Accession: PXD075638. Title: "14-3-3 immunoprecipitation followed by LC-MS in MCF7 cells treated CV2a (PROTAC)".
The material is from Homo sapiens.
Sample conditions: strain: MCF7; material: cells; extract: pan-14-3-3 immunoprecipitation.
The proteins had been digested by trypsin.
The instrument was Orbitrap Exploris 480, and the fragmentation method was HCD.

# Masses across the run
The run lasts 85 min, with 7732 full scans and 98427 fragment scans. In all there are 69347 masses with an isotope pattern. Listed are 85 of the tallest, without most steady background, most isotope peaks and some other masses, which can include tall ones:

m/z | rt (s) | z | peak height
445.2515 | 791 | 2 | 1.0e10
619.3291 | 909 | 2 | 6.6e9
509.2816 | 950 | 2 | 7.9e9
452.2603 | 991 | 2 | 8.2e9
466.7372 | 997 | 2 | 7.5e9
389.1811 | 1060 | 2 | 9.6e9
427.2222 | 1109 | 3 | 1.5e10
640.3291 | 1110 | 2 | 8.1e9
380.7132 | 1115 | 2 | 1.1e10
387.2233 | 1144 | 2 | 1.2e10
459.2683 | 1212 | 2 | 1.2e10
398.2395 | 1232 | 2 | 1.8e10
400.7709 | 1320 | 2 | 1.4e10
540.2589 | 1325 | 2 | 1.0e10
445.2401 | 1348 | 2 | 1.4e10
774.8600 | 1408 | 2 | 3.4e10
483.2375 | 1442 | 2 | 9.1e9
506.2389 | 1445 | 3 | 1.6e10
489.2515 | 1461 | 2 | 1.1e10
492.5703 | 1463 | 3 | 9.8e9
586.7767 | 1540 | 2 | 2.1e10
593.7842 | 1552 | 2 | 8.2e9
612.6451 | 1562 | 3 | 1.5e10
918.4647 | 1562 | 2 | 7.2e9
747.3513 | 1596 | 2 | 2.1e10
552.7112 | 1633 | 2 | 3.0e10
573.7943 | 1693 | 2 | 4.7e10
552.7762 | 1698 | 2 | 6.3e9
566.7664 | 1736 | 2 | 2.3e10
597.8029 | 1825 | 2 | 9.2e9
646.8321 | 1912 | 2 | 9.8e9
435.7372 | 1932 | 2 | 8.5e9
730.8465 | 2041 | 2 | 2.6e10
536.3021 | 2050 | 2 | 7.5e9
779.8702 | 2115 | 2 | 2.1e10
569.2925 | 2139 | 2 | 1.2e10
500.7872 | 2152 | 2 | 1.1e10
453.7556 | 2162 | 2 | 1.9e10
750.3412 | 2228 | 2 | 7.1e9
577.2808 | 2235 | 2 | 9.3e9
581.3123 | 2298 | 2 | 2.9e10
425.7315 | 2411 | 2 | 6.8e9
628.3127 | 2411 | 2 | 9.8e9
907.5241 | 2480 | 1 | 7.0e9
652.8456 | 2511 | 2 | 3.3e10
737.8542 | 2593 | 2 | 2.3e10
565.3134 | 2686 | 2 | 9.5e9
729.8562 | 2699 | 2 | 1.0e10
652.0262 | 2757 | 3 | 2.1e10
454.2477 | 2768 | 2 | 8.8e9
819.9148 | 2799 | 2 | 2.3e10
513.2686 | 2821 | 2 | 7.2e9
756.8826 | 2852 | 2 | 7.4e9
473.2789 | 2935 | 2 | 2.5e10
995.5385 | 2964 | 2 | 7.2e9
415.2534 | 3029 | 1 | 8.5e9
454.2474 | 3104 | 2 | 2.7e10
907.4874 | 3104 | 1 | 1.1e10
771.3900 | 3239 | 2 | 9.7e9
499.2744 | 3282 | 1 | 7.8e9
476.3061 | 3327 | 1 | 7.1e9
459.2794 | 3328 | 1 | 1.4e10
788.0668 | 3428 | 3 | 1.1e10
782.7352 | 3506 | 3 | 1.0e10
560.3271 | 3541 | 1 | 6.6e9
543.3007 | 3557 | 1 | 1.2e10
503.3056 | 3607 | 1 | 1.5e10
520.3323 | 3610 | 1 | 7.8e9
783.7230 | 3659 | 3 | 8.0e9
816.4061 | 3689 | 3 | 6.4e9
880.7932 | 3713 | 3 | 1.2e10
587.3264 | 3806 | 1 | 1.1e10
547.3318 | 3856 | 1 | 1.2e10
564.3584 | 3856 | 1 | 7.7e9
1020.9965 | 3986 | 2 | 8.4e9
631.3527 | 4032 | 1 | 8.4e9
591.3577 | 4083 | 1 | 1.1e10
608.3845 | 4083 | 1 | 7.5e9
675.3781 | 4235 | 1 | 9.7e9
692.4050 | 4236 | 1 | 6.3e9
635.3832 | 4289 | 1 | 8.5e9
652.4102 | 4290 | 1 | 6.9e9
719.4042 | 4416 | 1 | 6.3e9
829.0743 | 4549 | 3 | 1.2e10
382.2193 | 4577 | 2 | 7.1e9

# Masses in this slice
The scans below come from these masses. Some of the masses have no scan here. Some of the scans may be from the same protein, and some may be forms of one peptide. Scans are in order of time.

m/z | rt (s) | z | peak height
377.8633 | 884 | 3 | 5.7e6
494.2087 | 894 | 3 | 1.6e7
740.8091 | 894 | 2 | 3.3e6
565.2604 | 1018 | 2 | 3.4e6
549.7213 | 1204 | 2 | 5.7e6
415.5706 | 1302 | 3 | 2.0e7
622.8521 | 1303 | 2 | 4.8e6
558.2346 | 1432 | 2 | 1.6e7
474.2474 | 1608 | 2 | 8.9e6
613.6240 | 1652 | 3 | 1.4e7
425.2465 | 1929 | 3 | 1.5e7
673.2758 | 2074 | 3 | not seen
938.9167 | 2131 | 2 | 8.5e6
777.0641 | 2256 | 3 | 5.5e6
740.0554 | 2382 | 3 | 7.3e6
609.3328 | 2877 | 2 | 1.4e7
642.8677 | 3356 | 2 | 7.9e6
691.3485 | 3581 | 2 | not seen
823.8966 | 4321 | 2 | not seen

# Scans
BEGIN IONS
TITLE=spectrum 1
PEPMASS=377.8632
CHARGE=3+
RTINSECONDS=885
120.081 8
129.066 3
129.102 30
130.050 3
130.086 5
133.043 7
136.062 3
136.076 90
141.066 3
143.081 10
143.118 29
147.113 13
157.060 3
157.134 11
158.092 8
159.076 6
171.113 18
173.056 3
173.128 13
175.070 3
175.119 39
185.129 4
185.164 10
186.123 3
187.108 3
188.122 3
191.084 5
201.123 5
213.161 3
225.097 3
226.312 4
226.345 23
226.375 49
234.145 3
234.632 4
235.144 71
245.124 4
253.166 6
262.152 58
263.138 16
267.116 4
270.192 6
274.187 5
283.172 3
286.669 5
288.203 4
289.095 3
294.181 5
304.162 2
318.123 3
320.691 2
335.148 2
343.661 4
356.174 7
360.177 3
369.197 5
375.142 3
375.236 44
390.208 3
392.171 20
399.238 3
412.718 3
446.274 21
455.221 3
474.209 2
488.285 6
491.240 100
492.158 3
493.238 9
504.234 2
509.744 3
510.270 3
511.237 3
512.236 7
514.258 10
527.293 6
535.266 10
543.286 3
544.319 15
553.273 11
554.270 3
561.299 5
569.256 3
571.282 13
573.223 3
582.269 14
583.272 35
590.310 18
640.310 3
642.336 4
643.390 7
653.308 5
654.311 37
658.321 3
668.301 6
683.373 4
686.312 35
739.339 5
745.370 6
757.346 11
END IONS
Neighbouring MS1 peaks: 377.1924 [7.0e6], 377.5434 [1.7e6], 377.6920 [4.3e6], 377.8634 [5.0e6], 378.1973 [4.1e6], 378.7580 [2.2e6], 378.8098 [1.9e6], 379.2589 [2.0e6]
Top candidate: LREN[Deamidated]GDALSR [98%]
Source protein: Cadherin EGF LAG seven-pass G-type receptor 2 (CELSR2, Q9HCU4)
Explained peaks: 262.152 -> y2, 375.236 -> y3, 175.119 -> y1, 686.312 -> b6, 446.274 -> y4, 571.282 -> b5, 553.273 -> b5-H2O, 757.346 -> b7, 514.258 -> b4, 158.092 -> y1-NH3, 253.166 -> b2-NH3, 270.192 -> b2, 668.301 -> b6-H2O, 561.299 -> y5, 739.339 -> b7-H2O, 343.661 -> b6 2+, 245.124 -> y2-NH3, 399.238 -> b3, 658.321 -> a6, 543.286 -> y5-H2O, 188.122 -> y3 2+, 509.744 -> y9 2+, 335.148 -> b6-NH3 2+

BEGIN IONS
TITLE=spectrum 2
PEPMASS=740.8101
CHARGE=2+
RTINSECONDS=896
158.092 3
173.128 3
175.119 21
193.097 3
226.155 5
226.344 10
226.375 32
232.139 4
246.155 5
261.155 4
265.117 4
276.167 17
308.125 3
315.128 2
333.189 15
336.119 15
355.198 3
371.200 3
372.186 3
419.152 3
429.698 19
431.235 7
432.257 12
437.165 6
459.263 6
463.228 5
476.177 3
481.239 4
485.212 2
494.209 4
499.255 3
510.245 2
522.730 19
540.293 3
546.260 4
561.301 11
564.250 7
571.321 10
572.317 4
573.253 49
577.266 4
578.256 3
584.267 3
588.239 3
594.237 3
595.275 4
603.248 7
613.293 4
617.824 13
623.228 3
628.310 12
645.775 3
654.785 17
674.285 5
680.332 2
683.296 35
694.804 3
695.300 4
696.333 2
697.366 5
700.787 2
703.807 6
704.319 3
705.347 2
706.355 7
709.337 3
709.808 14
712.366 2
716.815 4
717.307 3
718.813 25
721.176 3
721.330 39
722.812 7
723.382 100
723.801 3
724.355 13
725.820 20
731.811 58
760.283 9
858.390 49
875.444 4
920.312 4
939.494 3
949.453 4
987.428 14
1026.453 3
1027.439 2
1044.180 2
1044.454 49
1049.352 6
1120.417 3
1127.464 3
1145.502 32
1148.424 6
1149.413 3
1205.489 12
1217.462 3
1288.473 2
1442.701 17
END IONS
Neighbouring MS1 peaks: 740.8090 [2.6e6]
Top candidate: DGYTGEHC[Carbamidomethyl]EVSAR [99%]
Source protein: Cadherin EGF LAG seven-pass G-type receptor 2 (CELSR2, Q9HCU4)
Explained peaks: 731.811 -> precursor-H2O 2+, 1044.454 -> y9, 573.253 -> y10 2+, 858.390 -> y7, 721.330 -> y6, 683.296 -> y12 2+, 1145.502 -> y10, 175.119 -> y1, 429.698 -> y7 2+, 522.730 -> y9 2+, 654.785 -> y11 2+, 336.119 -> b3, 333.189 -> y3, 987.428 -> y8, 432.257 -> y4, 561.301 -> y5, 760.283 -> b7, 564.250 -> y10-H2O 2+, 1049.352 -> b9, 437.165 -> b4, 1148.424 -> b10, 674.285 -> y12-H2O 2+, 246.155 -> y2, 920.312 -> b8, 265.117 -> int. YT, 308.125 -> a3, 419.152 -> b4-H2O, 476.177 -> b5-H2O, 1026.453 -> y9-H2O, 158.092 -> y1-NH3, 1217.462 -> b11-H2O, 623.228 -> b6, 645.775 -> y11-H2O 2+, 1288.473 -> b12-H2O, 1027.439 -> y9-NH3, 485.212 -> y8-H2O 2+

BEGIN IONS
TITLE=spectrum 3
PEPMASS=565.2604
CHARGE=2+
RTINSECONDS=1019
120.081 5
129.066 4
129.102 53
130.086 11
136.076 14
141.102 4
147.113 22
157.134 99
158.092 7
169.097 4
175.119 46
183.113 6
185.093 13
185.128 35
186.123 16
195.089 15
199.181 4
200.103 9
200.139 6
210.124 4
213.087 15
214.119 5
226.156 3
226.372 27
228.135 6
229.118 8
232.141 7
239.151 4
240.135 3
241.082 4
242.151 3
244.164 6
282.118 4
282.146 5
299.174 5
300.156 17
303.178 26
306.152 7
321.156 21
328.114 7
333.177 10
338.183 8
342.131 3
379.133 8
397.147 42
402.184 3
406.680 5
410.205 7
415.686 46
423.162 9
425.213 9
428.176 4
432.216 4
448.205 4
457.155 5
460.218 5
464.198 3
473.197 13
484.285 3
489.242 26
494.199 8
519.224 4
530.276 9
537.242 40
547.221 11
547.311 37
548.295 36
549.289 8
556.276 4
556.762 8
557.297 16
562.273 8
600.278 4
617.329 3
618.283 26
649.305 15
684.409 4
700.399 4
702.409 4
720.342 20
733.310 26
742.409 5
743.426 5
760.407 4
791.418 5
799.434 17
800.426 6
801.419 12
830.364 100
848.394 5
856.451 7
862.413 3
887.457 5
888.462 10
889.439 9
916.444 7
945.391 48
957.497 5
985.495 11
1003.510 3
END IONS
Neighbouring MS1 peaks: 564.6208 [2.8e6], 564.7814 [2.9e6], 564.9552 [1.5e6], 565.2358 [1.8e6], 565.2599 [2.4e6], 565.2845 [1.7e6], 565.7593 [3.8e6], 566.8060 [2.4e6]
Top candidate: AIDPDEGEAGR [99%]
Source protein: Cadherin EGF LAG seven-pass G-type receptor 2 (CELSR2, Q9HCU4)
Explained peaks: 830.364 -> y8, 157.134 -> a2, 945.391 -> y9, 415.686 -> y8 2+, 175.119 -> y1, 185.128 -> b2, 489.242 -> y5, 303.178 -> y3, 618.283 -> y6, 733.310 -> y7, 300.156 -> b3, 213.087 -> int. DP, 473.197 -> y9 2+, 185.093 -> int. DP-CO, 229.118 -> int. ID, 232.141 -> y2, 158.092 -> y1-NH3, 328.114 -> int. DPD, 406.680 -> y8-H2O 2+, 457.155 -> int. DPDE, 282.146 -> b3-H2O, 600.278 -> y6-H2O, 432.216 -> y4, 129.066 -> int. AG, 464.198 -> y9-H2O 2+, 342.131 -> int. PDE

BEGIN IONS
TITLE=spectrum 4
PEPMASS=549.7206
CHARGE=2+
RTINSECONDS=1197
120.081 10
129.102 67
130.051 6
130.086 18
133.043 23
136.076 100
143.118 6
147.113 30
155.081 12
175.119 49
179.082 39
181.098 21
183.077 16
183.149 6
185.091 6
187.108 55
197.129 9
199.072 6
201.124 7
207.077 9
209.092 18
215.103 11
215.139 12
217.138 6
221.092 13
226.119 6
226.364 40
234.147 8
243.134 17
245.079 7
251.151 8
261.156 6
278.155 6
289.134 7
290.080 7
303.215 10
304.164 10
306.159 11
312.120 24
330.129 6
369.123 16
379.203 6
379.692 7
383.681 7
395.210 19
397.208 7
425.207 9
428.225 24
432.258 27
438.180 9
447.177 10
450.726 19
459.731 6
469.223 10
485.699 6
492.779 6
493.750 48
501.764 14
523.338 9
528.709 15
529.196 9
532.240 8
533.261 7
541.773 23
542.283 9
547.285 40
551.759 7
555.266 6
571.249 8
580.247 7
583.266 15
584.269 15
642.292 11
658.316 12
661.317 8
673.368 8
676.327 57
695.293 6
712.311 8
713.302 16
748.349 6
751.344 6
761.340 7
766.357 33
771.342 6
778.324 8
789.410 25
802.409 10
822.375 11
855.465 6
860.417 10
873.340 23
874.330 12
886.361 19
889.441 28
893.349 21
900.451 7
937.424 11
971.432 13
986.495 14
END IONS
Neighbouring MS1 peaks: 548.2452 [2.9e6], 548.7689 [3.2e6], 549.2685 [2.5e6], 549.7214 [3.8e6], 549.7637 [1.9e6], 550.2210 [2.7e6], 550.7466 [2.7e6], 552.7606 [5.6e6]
Top candidate: EPC[Carbamidomethyl]ENYMR [99%]
Source protein: Cadherin EGF LAG seven-pass G-type receptor 2 (CELSR2, Q9HCU4)
Explained peaks: 136.076 -> imm Y, 175.119 -> y1, 133.043 -> imm C(cam), 209.092 -> b2-H2O, 369.123 -> b3-H2O, 583.266 -> y4, 306.159 -> y2, 469.223 -> y3, 712.311 -> y5, 289.134 -> y2-NH3
Likely co-fragmented peptide: IPSEQEQLR/2 at m/z 550.29, with 673.368 -> y5, 802.409 -> y6, 889.441 -> y7, 986.495 -> y8

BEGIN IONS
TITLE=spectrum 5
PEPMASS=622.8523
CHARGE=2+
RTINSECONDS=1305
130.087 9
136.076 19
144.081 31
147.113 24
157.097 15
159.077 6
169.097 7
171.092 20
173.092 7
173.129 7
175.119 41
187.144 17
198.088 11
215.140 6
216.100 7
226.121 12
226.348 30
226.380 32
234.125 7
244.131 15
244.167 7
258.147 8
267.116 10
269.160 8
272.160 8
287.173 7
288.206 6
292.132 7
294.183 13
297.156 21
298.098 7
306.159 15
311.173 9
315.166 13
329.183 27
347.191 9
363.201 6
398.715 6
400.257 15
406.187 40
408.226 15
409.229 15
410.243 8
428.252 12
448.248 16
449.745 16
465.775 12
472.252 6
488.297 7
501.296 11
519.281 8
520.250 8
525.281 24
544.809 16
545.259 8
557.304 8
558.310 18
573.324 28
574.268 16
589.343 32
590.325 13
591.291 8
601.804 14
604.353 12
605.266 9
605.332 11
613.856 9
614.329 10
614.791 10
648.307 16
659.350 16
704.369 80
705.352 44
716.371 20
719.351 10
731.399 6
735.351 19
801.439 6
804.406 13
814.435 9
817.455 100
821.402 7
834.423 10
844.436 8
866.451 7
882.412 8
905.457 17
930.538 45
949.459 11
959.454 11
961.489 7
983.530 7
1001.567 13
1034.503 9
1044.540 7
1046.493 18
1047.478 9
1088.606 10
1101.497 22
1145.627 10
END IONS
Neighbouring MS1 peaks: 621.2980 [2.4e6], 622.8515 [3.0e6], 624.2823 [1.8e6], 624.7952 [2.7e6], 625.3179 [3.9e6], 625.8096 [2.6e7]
Top candidate: VGSALLDTANKR [99%]
Source protein: Cadherin EGF LAG seven-pass G-type receptor 2 (CELSR2, Q9HCU4)
Explained peaks: 817.455 -> y7, 704.369 -> y6, 930.538 -> y8, 175.119 -> y1, 589.343 -> y5, 573.324 -> y11 2+, 329.183 -> int. GSAL, 297.156 -> b4-H2O, 544.809 -> y10 2+, 400.257 -> a5, 244.131 -> b3, 409.229 -> y7 2+, 157.097 -> b2, 315.166 -> b4, 1001.567 -> y9, 428.252 -> b5, 465.775 -> y8 2+, 226.121 -> b3-H2O, 501.296 -> y9 2+, 198.088 -> int. GSA-H2O, 1145.627 -> y11, 1088.606 -> y10, 614.329 -> precursor-NH3 2+, 613.856 -> precursor-H2O 2+, 410.243 -> b5-H2O, 272.160 -> int. SAL, 216.100 -> int. GSA, 287.173 -> a4, 488.297 -> y4

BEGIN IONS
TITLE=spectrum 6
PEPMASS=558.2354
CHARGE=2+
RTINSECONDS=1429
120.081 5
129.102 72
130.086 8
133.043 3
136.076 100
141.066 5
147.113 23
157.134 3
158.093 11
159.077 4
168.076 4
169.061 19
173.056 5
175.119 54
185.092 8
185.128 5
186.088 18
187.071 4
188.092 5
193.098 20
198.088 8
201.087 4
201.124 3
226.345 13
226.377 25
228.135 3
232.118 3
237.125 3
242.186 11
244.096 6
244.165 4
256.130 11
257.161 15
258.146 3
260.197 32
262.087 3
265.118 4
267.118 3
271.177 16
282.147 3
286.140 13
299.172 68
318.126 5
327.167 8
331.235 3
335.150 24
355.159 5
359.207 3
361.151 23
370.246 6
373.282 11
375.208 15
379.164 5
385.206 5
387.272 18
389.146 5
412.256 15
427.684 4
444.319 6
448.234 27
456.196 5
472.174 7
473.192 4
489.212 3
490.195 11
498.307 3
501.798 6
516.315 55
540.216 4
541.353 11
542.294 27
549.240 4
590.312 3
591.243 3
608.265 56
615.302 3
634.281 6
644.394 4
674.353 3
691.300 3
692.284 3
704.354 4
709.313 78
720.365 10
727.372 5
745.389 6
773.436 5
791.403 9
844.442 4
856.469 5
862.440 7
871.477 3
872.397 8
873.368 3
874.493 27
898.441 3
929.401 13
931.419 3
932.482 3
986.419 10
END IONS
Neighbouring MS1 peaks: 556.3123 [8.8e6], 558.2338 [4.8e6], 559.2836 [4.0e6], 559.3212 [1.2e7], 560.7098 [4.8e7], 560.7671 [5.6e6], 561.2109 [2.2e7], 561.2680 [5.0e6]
Top candidate: EGGYTC[Carbamidomethyl]LC[Carbamidomethyl]R [99%]
Source protein: Cadherin EGF LAG seven-pass G-type receptor 2 (CELSR2, Q9HCU4)
Explained peaks: 136.076 -> imm Y, 709.313 -> y5, 608.265 -> y4, 175.119 -> y1, 448.234 -> y3, 335.150 -> y2, 169.061 -> b2-H2O, 929.401 -> y7, 158.093 -> y1-NH3, 490.195 -> b5-H2O, 986.419 -> y8, 244.096 -> b3, 318.126 -> y2-NH3, 379.164 -> int. GGYT, 389.146 -> b4-H2O, 355.159 -> y5 2+, 456.196 -> y7-H2O 2+, 187.071 -> b2, 159.077 -> a2, 427.684 -> y6-H2O 2+, 692.284 -> y5-NH3, 133.043 -> imm C(cam), 691.300 -> y5-H2O, 591.243 -> y4-NH3

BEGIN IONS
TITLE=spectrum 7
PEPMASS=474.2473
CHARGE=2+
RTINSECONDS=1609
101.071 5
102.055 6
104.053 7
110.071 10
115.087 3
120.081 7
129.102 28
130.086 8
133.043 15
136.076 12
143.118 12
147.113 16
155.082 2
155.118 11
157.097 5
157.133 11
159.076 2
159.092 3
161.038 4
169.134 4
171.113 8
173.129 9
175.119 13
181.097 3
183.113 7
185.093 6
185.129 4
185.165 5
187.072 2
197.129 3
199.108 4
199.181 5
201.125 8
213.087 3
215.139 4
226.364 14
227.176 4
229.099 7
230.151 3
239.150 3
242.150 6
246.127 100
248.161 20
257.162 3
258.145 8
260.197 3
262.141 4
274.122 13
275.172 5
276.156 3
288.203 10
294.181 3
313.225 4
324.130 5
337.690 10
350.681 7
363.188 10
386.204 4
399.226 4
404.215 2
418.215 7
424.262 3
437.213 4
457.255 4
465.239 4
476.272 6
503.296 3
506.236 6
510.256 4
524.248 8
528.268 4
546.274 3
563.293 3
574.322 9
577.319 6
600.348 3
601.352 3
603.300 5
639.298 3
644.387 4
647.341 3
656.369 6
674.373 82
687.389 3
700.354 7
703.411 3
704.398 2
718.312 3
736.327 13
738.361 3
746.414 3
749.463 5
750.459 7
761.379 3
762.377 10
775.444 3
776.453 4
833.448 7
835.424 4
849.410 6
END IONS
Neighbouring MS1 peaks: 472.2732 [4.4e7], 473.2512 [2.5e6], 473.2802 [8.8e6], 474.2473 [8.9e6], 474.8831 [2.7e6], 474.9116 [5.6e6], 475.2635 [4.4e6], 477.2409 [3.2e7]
Top candidate: C[Carbamidomethyl]LPTISEK [99%]
Source protein: Cadherin EGF LAG seven-pass G-type receptor 2 (CELSR2, Q9HCU4)
Explained peaks: 246.127 -> a2, 674.373 -> y6, 129.102 -> y1-H2O, 147.113 -> y1, 133.043 -> a1, 274.122 -> b2, 337.690 -> y6 2+, 363.188 -> y3, 258.145 -> y2-H2O, 130.086 -> y1-NH3, 102.055 -> imm E, 476.272 -> y4, 577.319 -> y5, 465.239 -> precursor-H2O 2+, 528.268 -> int. PTISE, 399.226 -> int. PTIS, 276.156 -> y2

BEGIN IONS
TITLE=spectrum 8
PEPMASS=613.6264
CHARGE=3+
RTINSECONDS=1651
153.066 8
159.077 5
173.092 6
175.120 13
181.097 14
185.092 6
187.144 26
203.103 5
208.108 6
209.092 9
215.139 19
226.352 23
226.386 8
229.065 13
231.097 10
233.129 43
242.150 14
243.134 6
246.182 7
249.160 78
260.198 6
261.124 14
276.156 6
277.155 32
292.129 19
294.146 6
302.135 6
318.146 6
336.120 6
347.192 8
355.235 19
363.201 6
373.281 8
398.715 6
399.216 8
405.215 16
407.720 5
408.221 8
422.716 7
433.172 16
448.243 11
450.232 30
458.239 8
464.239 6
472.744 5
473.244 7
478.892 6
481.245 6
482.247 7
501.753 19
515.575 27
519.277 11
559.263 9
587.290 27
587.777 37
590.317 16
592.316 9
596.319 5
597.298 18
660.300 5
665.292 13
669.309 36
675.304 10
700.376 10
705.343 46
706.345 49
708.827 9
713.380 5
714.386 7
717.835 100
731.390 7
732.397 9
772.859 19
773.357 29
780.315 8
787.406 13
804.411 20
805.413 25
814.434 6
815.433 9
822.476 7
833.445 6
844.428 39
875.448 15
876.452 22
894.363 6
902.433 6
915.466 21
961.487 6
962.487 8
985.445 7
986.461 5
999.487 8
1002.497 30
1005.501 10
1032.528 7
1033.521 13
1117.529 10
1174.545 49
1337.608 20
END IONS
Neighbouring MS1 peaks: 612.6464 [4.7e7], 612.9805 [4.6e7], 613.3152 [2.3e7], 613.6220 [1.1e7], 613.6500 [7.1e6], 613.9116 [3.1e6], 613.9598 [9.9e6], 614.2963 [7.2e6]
Top candidate: LYQPYGDSAGSLHSTSR [99%]
Source protein: Cadherin EGF LAG seven-pass G-type receptor 2 (CELSR2, Q9HCU4)
Explained peaks: 717.835 -> y14 2+, 249.160 -> a2, 1174.545 -> y12, 233.129 -> int. PY-CO, 844.428 -> y8, 587.777 -> y12 2+, 669.309 -> y13 2+, 277.155 -> b2, 450.232 -> y4, 1002.497 -> y10, 773.357 -> y15-NH3 2+, 587.290 -> y5, 915.466 -> y9, 1337.608 -> y13, 292.129 -> int. YQ, 772.859 -> y15-H2O 2+, 501.753 -> y10 2+, 433.172 -> int. PYGD, 405.215 -> b3, 261.124 -> int. PY, 787.406 -> y7, 175.120 -> y1, 1117.529 -> y11, 700.376 -> y6, 708.827 -> y14-H2O 2+, 559.263 -> y11 2+, 458.239 -> y9 2+, 422.716 -> y8 2+, 478.892 -> y14 3+, 294.146 -> y5 2+, 336.120 -> int. YGD, 363.201 -> y3, 318.146 -> int. PYG, 660.300 -> y13-H2O 2+, 159.077 -> int. SA
Likely co-fragmented peptide: TLKGETTTEAVDAATAEK/3 at m/z 612.65, with 215.139 -> b2, 276.156 -> y2, 347.192 -> y3, 448.243 -> y4, 519.277 -> y5, 590.317 -> y6, 705.343 -> y7, 731.390 -> b7, 804.411 -> y8, 875.448 -> y9, 961.487 -> b9, 1032.528 -> b10

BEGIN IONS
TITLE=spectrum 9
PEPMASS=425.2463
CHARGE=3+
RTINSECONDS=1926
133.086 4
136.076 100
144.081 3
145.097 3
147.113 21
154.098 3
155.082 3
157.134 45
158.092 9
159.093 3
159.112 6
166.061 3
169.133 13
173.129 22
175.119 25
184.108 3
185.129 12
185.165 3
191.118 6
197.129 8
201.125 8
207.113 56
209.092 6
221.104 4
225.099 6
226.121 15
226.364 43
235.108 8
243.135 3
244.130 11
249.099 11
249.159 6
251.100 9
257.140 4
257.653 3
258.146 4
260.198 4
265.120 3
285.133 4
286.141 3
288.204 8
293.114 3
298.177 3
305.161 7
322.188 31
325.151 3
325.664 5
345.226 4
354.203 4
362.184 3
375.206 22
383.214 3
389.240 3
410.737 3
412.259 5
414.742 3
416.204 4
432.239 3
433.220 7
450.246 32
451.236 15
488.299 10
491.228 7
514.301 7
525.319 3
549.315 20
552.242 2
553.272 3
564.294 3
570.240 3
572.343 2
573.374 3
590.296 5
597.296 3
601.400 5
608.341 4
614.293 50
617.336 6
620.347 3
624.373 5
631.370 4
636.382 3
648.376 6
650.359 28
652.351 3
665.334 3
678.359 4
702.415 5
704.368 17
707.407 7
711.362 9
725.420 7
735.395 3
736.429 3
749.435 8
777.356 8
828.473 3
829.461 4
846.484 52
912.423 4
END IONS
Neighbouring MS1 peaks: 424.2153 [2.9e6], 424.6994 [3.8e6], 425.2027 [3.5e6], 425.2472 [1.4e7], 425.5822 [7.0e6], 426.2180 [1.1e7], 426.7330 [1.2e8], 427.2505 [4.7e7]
Top candidate: ALDKPVTVQFR [99%]
Source protein: Cadherin EGF LAG seven-pass G-type receptor 2 (CELSR2, Q9HCU4)
Explained peaks: 846.484 -> y7, 157.134 -> a2, 450.246 -> y3, 322.188 -> y2, 650.359 -> y5, 175.119 -> y1, 375.206 -> int. VQF, 549.315 -> y4, 185.129 -> b2, 158.092 -> y1-NH3, 749.435 -> y6, 305.161 -> y2-NH3, 707.407 -> b7-H2O, 725.420 -> b7, 433.220 -> y3-NH3, 624.373 -> b6, 829.461 -> y7-NH3, 828.473 -> y7-H2O, 414.742 -> y7-H2O 2+, 298.177 -> int. PVT, 432.239 -> y3-H2O

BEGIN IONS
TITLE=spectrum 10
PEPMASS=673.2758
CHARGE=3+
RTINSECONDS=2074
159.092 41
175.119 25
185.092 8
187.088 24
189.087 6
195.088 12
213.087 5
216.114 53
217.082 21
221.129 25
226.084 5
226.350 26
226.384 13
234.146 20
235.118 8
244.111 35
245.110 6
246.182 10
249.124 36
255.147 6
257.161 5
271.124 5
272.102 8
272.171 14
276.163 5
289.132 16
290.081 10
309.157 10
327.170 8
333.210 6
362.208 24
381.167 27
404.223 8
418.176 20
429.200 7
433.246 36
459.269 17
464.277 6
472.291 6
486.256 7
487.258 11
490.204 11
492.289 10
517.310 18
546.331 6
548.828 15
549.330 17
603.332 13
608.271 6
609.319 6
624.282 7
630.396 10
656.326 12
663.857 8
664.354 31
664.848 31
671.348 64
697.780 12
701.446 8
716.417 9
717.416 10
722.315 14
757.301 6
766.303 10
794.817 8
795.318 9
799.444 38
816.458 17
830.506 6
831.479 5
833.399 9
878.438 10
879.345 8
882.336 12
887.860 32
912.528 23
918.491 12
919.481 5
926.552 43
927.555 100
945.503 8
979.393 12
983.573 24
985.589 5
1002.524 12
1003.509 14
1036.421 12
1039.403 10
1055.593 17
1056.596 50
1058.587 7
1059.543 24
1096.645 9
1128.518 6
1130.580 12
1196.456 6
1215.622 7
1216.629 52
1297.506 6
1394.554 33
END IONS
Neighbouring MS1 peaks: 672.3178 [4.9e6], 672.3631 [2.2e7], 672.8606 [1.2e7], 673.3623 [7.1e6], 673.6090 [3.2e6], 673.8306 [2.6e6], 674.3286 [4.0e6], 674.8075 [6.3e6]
Top candidate: GWWGHPTC[Carbamidomethyl]GPC[Carbamidomethyl]NC[Carbamidomethyl]DVSK [99%]
Source protein: Cadherin EGF LAG seven-pass G-type receptor 2 (CELSR2, Q9HCU4)
Explained peaks: 216.114 -> a2, 159.092 -> imm W, 244.111 -> b2, 1394.554 -> y12, 887.860 -> y15 2+, 381.167 -> int. WGH, 234.146 -> y2, 722.315 -> y6, 1036.421 -> y9, 882.336 -> y7, 697.780 -> y12 2+, 979.393 -> y8, 490.204 -> y8 2+, 1039.403 -> b9, 766.303 -> y13 2+, 795.318 -> y14 2+ 13C, 794.817 -> y14 2+, 879.345 -> y15-NH3 2+, 608.271 -> y5, 1297.506 -> y11, 333.210 -> y3, 757.301 -> y13-H2O 2+, 1196.456 -> y10
Likely co-fragmented peptide: TDAGGEDAILQTR/2 at m/z 673.83, with 175.119 -> y1, 217.082 -> b2, 404.223 -> y3, 517.310 -> y4, 630.396 -> y5, 816.458 -> y7, 945.503 -> y8, 1002.524 -> y9, 1059.543 -> y10, 1130.580 -> y11

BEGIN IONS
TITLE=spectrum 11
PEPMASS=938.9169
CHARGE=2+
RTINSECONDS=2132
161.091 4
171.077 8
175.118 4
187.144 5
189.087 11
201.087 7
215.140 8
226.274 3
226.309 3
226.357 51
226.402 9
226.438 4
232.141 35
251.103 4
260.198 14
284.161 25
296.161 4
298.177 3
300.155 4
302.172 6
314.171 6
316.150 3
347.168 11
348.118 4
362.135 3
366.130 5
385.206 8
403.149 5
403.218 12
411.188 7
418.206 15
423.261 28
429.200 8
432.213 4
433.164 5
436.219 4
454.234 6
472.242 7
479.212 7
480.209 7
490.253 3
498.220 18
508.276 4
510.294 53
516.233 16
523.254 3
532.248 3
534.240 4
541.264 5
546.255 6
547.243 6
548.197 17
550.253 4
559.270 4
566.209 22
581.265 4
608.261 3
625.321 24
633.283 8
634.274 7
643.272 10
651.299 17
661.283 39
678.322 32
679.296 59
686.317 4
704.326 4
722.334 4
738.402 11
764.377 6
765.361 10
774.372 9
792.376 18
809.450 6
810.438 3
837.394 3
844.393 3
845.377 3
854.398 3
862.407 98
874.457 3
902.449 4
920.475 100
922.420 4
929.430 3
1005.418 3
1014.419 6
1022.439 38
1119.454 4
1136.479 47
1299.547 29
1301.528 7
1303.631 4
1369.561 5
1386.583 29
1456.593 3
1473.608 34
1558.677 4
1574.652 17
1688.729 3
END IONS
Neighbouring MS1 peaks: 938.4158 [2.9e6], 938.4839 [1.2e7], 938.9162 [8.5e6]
Top candidate: STLTSSYNC[Carbamidomethyl]PSPYADGR with an M+1 precursor [99%]
Source protein: Cadherin EGF LAG seven-pass G-type receptor 2 (CELSR2, Q9HCU4)
Explained peaks: 862.407 -> y8, 1136.479 -> y10, 1022.439 -> y9, 232.141 -> y2, 1473.608 -> y13, 678.322 -> y6, 1386.583 -> y12, 1299.547 -> y11, 284.161 -> b3-H2O, 1574.652 -> y14, 418.206 -> y4, 403.218 -> b4, 189.087 -> b2, 347.168 -> y3, 765.361 -> y7, 215.140 -> int. TL, 171.077 -> b2-H2O, 385.206 -> b4-H2O, 472.242 -> b5-H2O, 1014.419 -> b9, 302.172 -> b3, 1369.561 -> y12-NH3, 187.144 -> int. TL-CO, 581.265 -> y5, 175.118 -> y1, 559.270 -> b6-H2O, 722.334 -> b7-H2O, 161.091 -> a2, 1119.454 -> y10-NH3, 251.103 -> int. SY, 1456.593 -> y13-NH3, 844.393 -> y8-H2O, 1005.418 -> y9-NH3, 490.253 -> b5, 845.377 -> y8-NH3, 854.398 -> b8

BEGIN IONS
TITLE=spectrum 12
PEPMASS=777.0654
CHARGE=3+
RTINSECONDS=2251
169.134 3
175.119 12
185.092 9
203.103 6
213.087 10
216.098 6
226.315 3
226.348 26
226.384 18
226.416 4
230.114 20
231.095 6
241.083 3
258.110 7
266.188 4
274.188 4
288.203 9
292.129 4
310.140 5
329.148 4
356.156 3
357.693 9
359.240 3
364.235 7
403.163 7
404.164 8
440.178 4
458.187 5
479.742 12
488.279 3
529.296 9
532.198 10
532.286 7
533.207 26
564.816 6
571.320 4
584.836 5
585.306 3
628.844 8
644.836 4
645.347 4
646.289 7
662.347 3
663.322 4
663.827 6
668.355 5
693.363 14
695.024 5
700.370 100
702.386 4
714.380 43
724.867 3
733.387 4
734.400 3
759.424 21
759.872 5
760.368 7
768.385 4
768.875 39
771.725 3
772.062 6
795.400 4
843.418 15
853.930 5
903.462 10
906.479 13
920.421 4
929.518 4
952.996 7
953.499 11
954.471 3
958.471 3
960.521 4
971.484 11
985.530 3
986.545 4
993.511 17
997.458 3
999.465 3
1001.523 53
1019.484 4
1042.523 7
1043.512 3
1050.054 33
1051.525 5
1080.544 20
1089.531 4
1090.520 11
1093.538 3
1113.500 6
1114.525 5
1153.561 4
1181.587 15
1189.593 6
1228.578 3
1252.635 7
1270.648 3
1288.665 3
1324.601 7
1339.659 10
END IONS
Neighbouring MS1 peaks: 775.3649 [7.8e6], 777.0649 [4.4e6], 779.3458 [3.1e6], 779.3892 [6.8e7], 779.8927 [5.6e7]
Top candidate: ETPPVVRPAGPGEAQEPEELAR [99%]
Source protein: Cadherin EGF LAG seven-pass G-type receptor 2 (CELSR2, Q9HCU4)
Explained peaks: 700.370 -> y20 3+, 1001.523 -> y19 2+, 714.380 -> y6, 1050.054 -> y20 2+, 843.418 -> y7, 175.119 -> y1, 971.484 -> y8, 953.499 -> y18 2+ 13C, 903.462 -> y17 2+, 213.087 -> b2-H2O, 357.693 -> y6 2+, 258.110 -> int. GEA, 952.996 -> y18 2+, 1042.523 -> y9, 203.103 -> a2, 231.095 -> b2, 458.187 -> int. EAQE, 853.930 -> y16 2+, 310.140 -> b3-H2O, 1153.561 -> y10-H2O, 663.322 -> y12 2+, 986.545 -> b10-H2O, 329.148 -> int. EAQ, 929.518 -> b9-H2O, 954.471 -> y8-NH3, 488.279 -> y4, 1270.648 -> b13-NH3, 1228.578 -> y11, 359.240 -> y3
Likely co-fragmented peptide: QSSATSSFGGLGGGSVR/2 at m/z 777.89, with 216.098 -> b2, 274.188 -> y2, 532.286 -> y6, 702.386 -> y8, 906.479 -> y10, 993.511 -> y11, 1080.544 -> y12, 1181.587 -> y13, 1252.635 -> y14, 1339.659 -> y15

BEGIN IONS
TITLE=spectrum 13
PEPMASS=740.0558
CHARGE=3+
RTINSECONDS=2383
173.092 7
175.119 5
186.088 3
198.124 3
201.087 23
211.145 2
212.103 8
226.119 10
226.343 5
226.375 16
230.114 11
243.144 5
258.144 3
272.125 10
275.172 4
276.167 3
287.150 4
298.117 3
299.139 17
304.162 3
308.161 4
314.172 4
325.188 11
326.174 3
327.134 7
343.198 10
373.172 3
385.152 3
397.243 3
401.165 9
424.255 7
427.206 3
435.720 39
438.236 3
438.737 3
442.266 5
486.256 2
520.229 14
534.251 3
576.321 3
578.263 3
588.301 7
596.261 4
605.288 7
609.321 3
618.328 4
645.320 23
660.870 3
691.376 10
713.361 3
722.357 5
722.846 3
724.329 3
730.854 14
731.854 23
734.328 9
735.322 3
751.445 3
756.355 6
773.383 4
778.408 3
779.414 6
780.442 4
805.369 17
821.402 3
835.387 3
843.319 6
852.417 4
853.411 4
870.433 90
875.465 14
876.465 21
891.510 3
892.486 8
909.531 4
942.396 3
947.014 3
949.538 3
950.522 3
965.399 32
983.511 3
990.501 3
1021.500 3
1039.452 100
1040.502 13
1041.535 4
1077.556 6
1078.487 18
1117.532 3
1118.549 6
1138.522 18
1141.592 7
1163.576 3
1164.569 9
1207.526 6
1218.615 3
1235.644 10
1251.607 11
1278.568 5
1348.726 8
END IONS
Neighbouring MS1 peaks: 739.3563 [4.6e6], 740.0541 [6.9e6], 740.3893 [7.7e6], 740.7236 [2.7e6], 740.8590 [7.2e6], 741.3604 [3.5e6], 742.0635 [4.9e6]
Top candidate: YYNKPLLGQTGLPQGPSEQK [99%]
Source protein: Cadherin EGF LAG seven-pass G-type receptor 2 (CELSR2, Q9HCU4)
Explained peaks: 870.433 -> y8, 435.720 -> y8 2+, 645.320 -> y6, 299.139 -> a2, 875.465 -> b7-NH3, 1235.644 -> b11, 892.486 -> b7, 1348.726 -> b12, 588.301 -> y5, 327.134 -> b2, 1141.592 -> y11, 779.414 -> b6, 756.355 -> y7-NH3, 853.411 -> y8-NH3, 773.383 -> y7, 852.417 -> y8-H2O, 618.328 -> b11 2+, 275.172 -> y2, 609.321 -> b11-H2O 2+, 258.144 -> y2-NH3, 427.206 -> y8-NH3 2+, 438.737 -> b7-NH3 2+ 13C, 1218.615 -> b11-NH3, 778.408 -> b14-H2O 2+, 983.511 -> y9, 438.236 -> b7-NH3 2+
Likely co-fragmented peptide: QTIVPVC[Carbamidomethyl]SYEER/2 at m/z 740.86, with 175.119 -> y1, 230.114 -> b2, 304.162 -> y2, 343.198 -> b3, 442.266 -> b4, 942.396 -> y7, 1039.452 -> y8, 1138.522 -> y9, 1251.607 -> y10

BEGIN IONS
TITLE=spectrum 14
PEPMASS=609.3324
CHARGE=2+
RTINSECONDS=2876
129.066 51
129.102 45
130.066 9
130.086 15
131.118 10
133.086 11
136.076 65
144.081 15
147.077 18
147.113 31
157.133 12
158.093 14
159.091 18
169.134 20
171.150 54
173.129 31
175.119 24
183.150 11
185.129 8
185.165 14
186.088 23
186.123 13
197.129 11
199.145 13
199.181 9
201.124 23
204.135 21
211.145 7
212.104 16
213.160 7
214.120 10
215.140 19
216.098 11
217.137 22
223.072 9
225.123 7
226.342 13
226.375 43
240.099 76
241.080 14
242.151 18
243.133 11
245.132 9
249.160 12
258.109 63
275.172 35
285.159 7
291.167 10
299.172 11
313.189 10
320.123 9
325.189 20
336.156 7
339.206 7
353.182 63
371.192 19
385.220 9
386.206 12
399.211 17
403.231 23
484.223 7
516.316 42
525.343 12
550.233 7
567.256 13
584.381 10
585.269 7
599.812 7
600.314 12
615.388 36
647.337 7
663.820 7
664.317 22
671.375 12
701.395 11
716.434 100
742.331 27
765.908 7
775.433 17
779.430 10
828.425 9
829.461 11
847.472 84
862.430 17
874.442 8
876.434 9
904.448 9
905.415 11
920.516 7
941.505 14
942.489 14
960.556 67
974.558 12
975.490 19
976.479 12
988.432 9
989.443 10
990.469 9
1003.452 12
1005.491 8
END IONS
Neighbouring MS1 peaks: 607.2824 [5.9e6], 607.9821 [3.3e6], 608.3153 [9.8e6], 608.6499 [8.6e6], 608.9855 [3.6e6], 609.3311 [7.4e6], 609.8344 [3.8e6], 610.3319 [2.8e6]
Top candidate: EQLMTVLQAGK [99%]
Source protein: Myb-binding protein 1A (MYBBP1A, Q9BQG0)
Explained peaks: 716.434 -> y7, 847.472 -> y8, 240.099 -> b2-H2O, 960.556 -> y9, 353.182 -> b3-H2O, 258.109 -> b2, 129.102 -> y1-H2O, 516.316 -> y5, 615.388 -> y6, 275.172 -> y3, 147.113 -> y1, 403.231 -> y4, 204.135 -> y2, 371.192 -> b3, 130.086 -> y1-NH3, 241.080 -> b2-NH3, 186.123 -> y2-H2O, 386.206 -> y4-NH3, 829.461 -> y8-H2O, 313.189 -> int. LQA, 385.220 -> y4-H2O, 585.269 -> b5-H2O, 484.223 -> b4-H2O

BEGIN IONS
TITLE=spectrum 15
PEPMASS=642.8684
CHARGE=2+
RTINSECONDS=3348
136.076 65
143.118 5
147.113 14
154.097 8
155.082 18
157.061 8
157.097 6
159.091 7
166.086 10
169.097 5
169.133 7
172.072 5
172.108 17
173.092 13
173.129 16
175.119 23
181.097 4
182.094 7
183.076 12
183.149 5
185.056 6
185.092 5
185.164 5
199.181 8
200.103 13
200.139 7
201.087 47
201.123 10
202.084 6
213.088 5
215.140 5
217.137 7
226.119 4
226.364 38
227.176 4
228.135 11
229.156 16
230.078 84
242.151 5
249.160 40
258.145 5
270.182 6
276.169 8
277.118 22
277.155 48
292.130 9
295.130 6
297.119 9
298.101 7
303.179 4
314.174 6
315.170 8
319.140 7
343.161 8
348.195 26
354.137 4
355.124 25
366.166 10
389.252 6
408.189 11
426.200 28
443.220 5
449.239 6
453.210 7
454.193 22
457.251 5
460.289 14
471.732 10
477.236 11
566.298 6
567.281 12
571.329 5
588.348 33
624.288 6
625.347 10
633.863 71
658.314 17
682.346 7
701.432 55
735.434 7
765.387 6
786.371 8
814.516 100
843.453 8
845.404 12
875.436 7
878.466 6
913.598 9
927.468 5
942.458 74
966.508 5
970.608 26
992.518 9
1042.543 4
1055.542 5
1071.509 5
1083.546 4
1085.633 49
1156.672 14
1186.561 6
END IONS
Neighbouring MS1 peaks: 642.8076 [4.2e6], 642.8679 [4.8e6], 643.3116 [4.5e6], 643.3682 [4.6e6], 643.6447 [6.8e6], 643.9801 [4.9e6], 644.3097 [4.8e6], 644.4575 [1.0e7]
Top candidate: QADGVLLQAITR [99%]
Source protein: Cadherin EGF LAG seven-pass G-type receptor 2 (CELSR2, Q9HCU4)
Explained peaks: 814.516 -> y7, 633.863 -> precursor-H2O 2+, 701.432 -> y6, 1085.633 -> y10, 588.348 -> y5, 970.608 -> y9, 355.124 -> b4-NH3, 175.119 -> y1, 454.193 -> b5-NH3, 172.108 -> a2, 460.289 -> y4, 1156.672 -> y11, 200.103 -> b2, 183.076 -> b2-NH3, 567.281 -> b6-NH3, 297.119 -> b3-H2O, 343.161 -> int. ADGV, 276.169 -> y2, 182.094 -> b2-H2O, 298.101 -> b3-NH3, 453.210 -> b5-H2O, 270.182 -> int. GVL, 389.252 -> y3, 566.298 -> b6-H2O

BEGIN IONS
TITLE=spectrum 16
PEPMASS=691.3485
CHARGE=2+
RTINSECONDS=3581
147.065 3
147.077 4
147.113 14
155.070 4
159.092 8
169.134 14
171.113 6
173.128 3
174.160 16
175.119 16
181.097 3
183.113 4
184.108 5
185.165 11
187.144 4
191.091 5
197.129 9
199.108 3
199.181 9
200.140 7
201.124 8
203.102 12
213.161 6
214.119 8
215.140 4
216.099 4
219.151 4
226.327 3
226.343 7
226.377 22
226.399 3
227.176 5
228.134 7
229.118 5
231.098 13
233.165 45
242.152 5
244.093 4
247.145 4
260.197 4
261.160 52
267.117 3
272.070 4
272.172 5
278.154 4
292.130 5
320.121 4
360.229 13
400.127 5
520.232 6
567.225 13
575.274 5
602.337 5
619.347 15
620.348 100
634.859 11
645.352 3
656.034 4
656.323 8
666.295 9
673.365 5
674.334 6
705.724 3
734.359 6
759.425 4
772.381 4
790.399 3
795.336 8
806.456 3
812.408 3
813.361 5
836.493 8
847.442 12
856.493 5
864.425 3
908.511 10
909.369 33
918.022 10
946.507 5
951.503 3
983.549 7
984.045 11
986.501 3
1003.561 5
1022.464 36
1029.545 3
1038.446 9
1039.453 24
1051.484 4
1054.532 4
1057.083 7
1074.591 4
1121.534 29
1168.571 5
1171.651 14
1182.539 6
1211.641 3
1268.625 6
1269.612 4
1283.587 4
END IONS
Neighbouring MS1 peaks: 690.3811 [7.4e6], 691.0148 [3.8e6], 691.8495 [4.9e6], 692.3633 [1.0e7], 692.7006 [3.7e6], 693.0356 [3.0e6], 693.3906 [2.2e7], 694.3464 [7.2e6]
Top candidate: LFVINEVC[Carbamidomethyl]EMK [99%]
Source protein: Ribosome biogenesis protein BRX1 homolog (BRIX1, Q8TDN6)
Explained peaks: 261.160 -> b2, 233.165 -> a2, 1022.464 -> y8, 1121.534 -> y9, 147.113 -> y1, 360.229 -> b3, 567.225 -> y4, 666.295 -> y5, 795.336 -> y6, 278.154 -> y2

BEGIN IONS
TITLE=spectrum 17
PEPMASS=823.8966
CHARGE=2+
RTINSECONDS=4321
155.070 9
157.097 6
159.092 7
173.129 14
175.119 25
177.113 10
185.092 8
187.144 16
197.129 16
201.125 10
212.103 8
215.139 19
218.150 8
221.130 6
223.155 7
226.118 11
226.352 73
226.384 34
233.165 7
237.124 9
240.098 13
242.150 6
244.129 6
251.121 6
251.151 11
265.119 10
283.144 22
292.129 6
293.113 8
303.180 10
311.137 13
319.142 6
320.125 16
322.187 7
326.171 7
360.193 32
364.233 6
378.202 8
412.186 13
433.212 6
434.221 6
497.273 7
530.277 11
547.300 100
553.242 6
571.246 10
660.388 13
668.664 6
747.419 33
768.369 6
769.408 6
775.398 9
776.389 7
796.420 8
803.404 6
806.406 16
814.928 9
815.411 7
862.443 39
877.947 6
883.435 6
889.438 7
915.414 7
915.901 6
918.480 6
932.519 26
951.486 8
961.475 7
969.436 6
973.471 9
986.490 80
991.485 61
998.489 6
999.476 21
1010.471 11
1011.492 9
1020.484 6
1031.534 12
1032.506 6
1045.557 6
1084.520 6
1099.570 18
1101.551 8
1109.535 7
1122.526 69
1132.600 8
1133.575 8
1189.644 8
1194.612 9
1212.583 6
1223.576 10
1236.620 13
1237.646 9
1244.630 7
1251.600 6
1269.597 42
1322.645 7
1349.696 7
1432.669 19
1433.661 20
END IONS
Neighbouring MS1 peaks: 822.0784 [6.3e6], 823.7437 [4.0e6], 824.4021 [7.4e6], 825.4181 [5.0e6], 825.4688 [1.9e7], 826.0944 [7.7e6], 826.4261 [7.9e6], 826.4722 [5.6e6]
Top candidate: ITYFMEDSIPQFR [99%]
Source protein: Cadherin EGF LAG seven-pass G-type receptor 2 (CELSR2, Q9HCU4)
Explained peaks: 547.300 -> y4, 1122.526 -> y9, 991.485 -> y8, 1269.597 -> y10, 862.443 -> y7, 747.419 -> y6, 360.193 -> b3-H2O, 175.119 -> y1, 1433.661 -> y11 13C, 215.139 -> b2, 1432.669 -> y11, 197.129 -> b2-H2O, 187.144 -> a2, 412.186 -> int. TYF, 660.388 -> y5, 530.277 -> y4-NH3, 973.471 -> y8-H2O, 378.202 -> b3, 322.187 -> y2

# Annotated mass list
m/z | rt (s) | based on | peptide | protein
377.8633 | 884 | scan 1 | LREN[Deamidated]GDALSR | CELSR2
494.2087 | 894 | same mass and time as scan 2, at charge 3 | DGYTGEHC[Carbamidomethyl]EVSAR | CELSR2
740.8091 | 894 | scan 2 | DGYTGEHC[Carbamidomethyl]EVSAR | CELSR2
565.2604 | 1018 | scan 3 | AIDPDEGEAGR | CELSR2
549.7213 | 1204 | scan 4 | EPC[Carbamidomethyl]ENYMR | CELSR2
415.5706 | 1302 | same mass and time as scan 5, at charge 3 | VGSALLDTANKR | CELSR2
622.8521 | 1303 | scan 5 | VGSALLDTANKR | CELSR2
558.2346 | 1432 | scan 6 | EGGYTC[Carbamidomethyl]LC[Carbamidomethyl]R | CELSR2
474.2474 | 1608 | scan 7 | C[Carbamidomethyl]LPTISEK | CELSR2
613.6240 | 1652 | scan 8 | LYQPYGDSAGSLHSTSR | CELSR2
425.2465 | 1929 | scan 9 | ALDKPVTVQFR | CELSR2
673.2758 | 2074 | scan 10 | GWWGHPTC[Carbamidomethyl]GPC[Carbamidomethyl]NC[Carbamidomethyl]DVSK | CELSR2
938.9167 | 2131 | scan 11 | STLTSSYNC[Carbamidomethyl]PSPYADGR with an M+1 precursor | CELSR2
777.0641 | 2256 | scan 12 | ETPPVVRPAGPGEAQEPEELAR | CELSR2
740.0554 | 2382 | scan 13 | YYNKPLLGQTGLPQGPSEQK | CELSR2
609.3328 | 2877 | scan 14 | EQLMTVLQAGK | MYBBP1A
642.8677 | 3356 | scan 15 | QADGVLLQAITR | CELSR2
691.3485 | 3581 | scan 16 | LFVINEVC[Carbamidomethyl]EMK | BRIX1
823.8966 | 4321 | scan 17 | ITYFMEDSIPQFR | CELSR2

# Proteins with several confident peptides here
- Scans 1, 2, 3, 4, 5, 6, 7, 8, 9, 10, 11, 12, 13, 15 and 17: 15 peptides of Cadherin EGF LAG seven-pass G-type receptor 2 (CELSR2, Q9HCU4). These scans cover residues 205-215, 747-759, 1235-1242, 1307-1328, 1459-1478, 1648-1659, 1877-1893, 2111-2122, 2211-2232, 2297-2307, 2638-2671, 2811-2820 and 2843-2850 of its 2923 residues.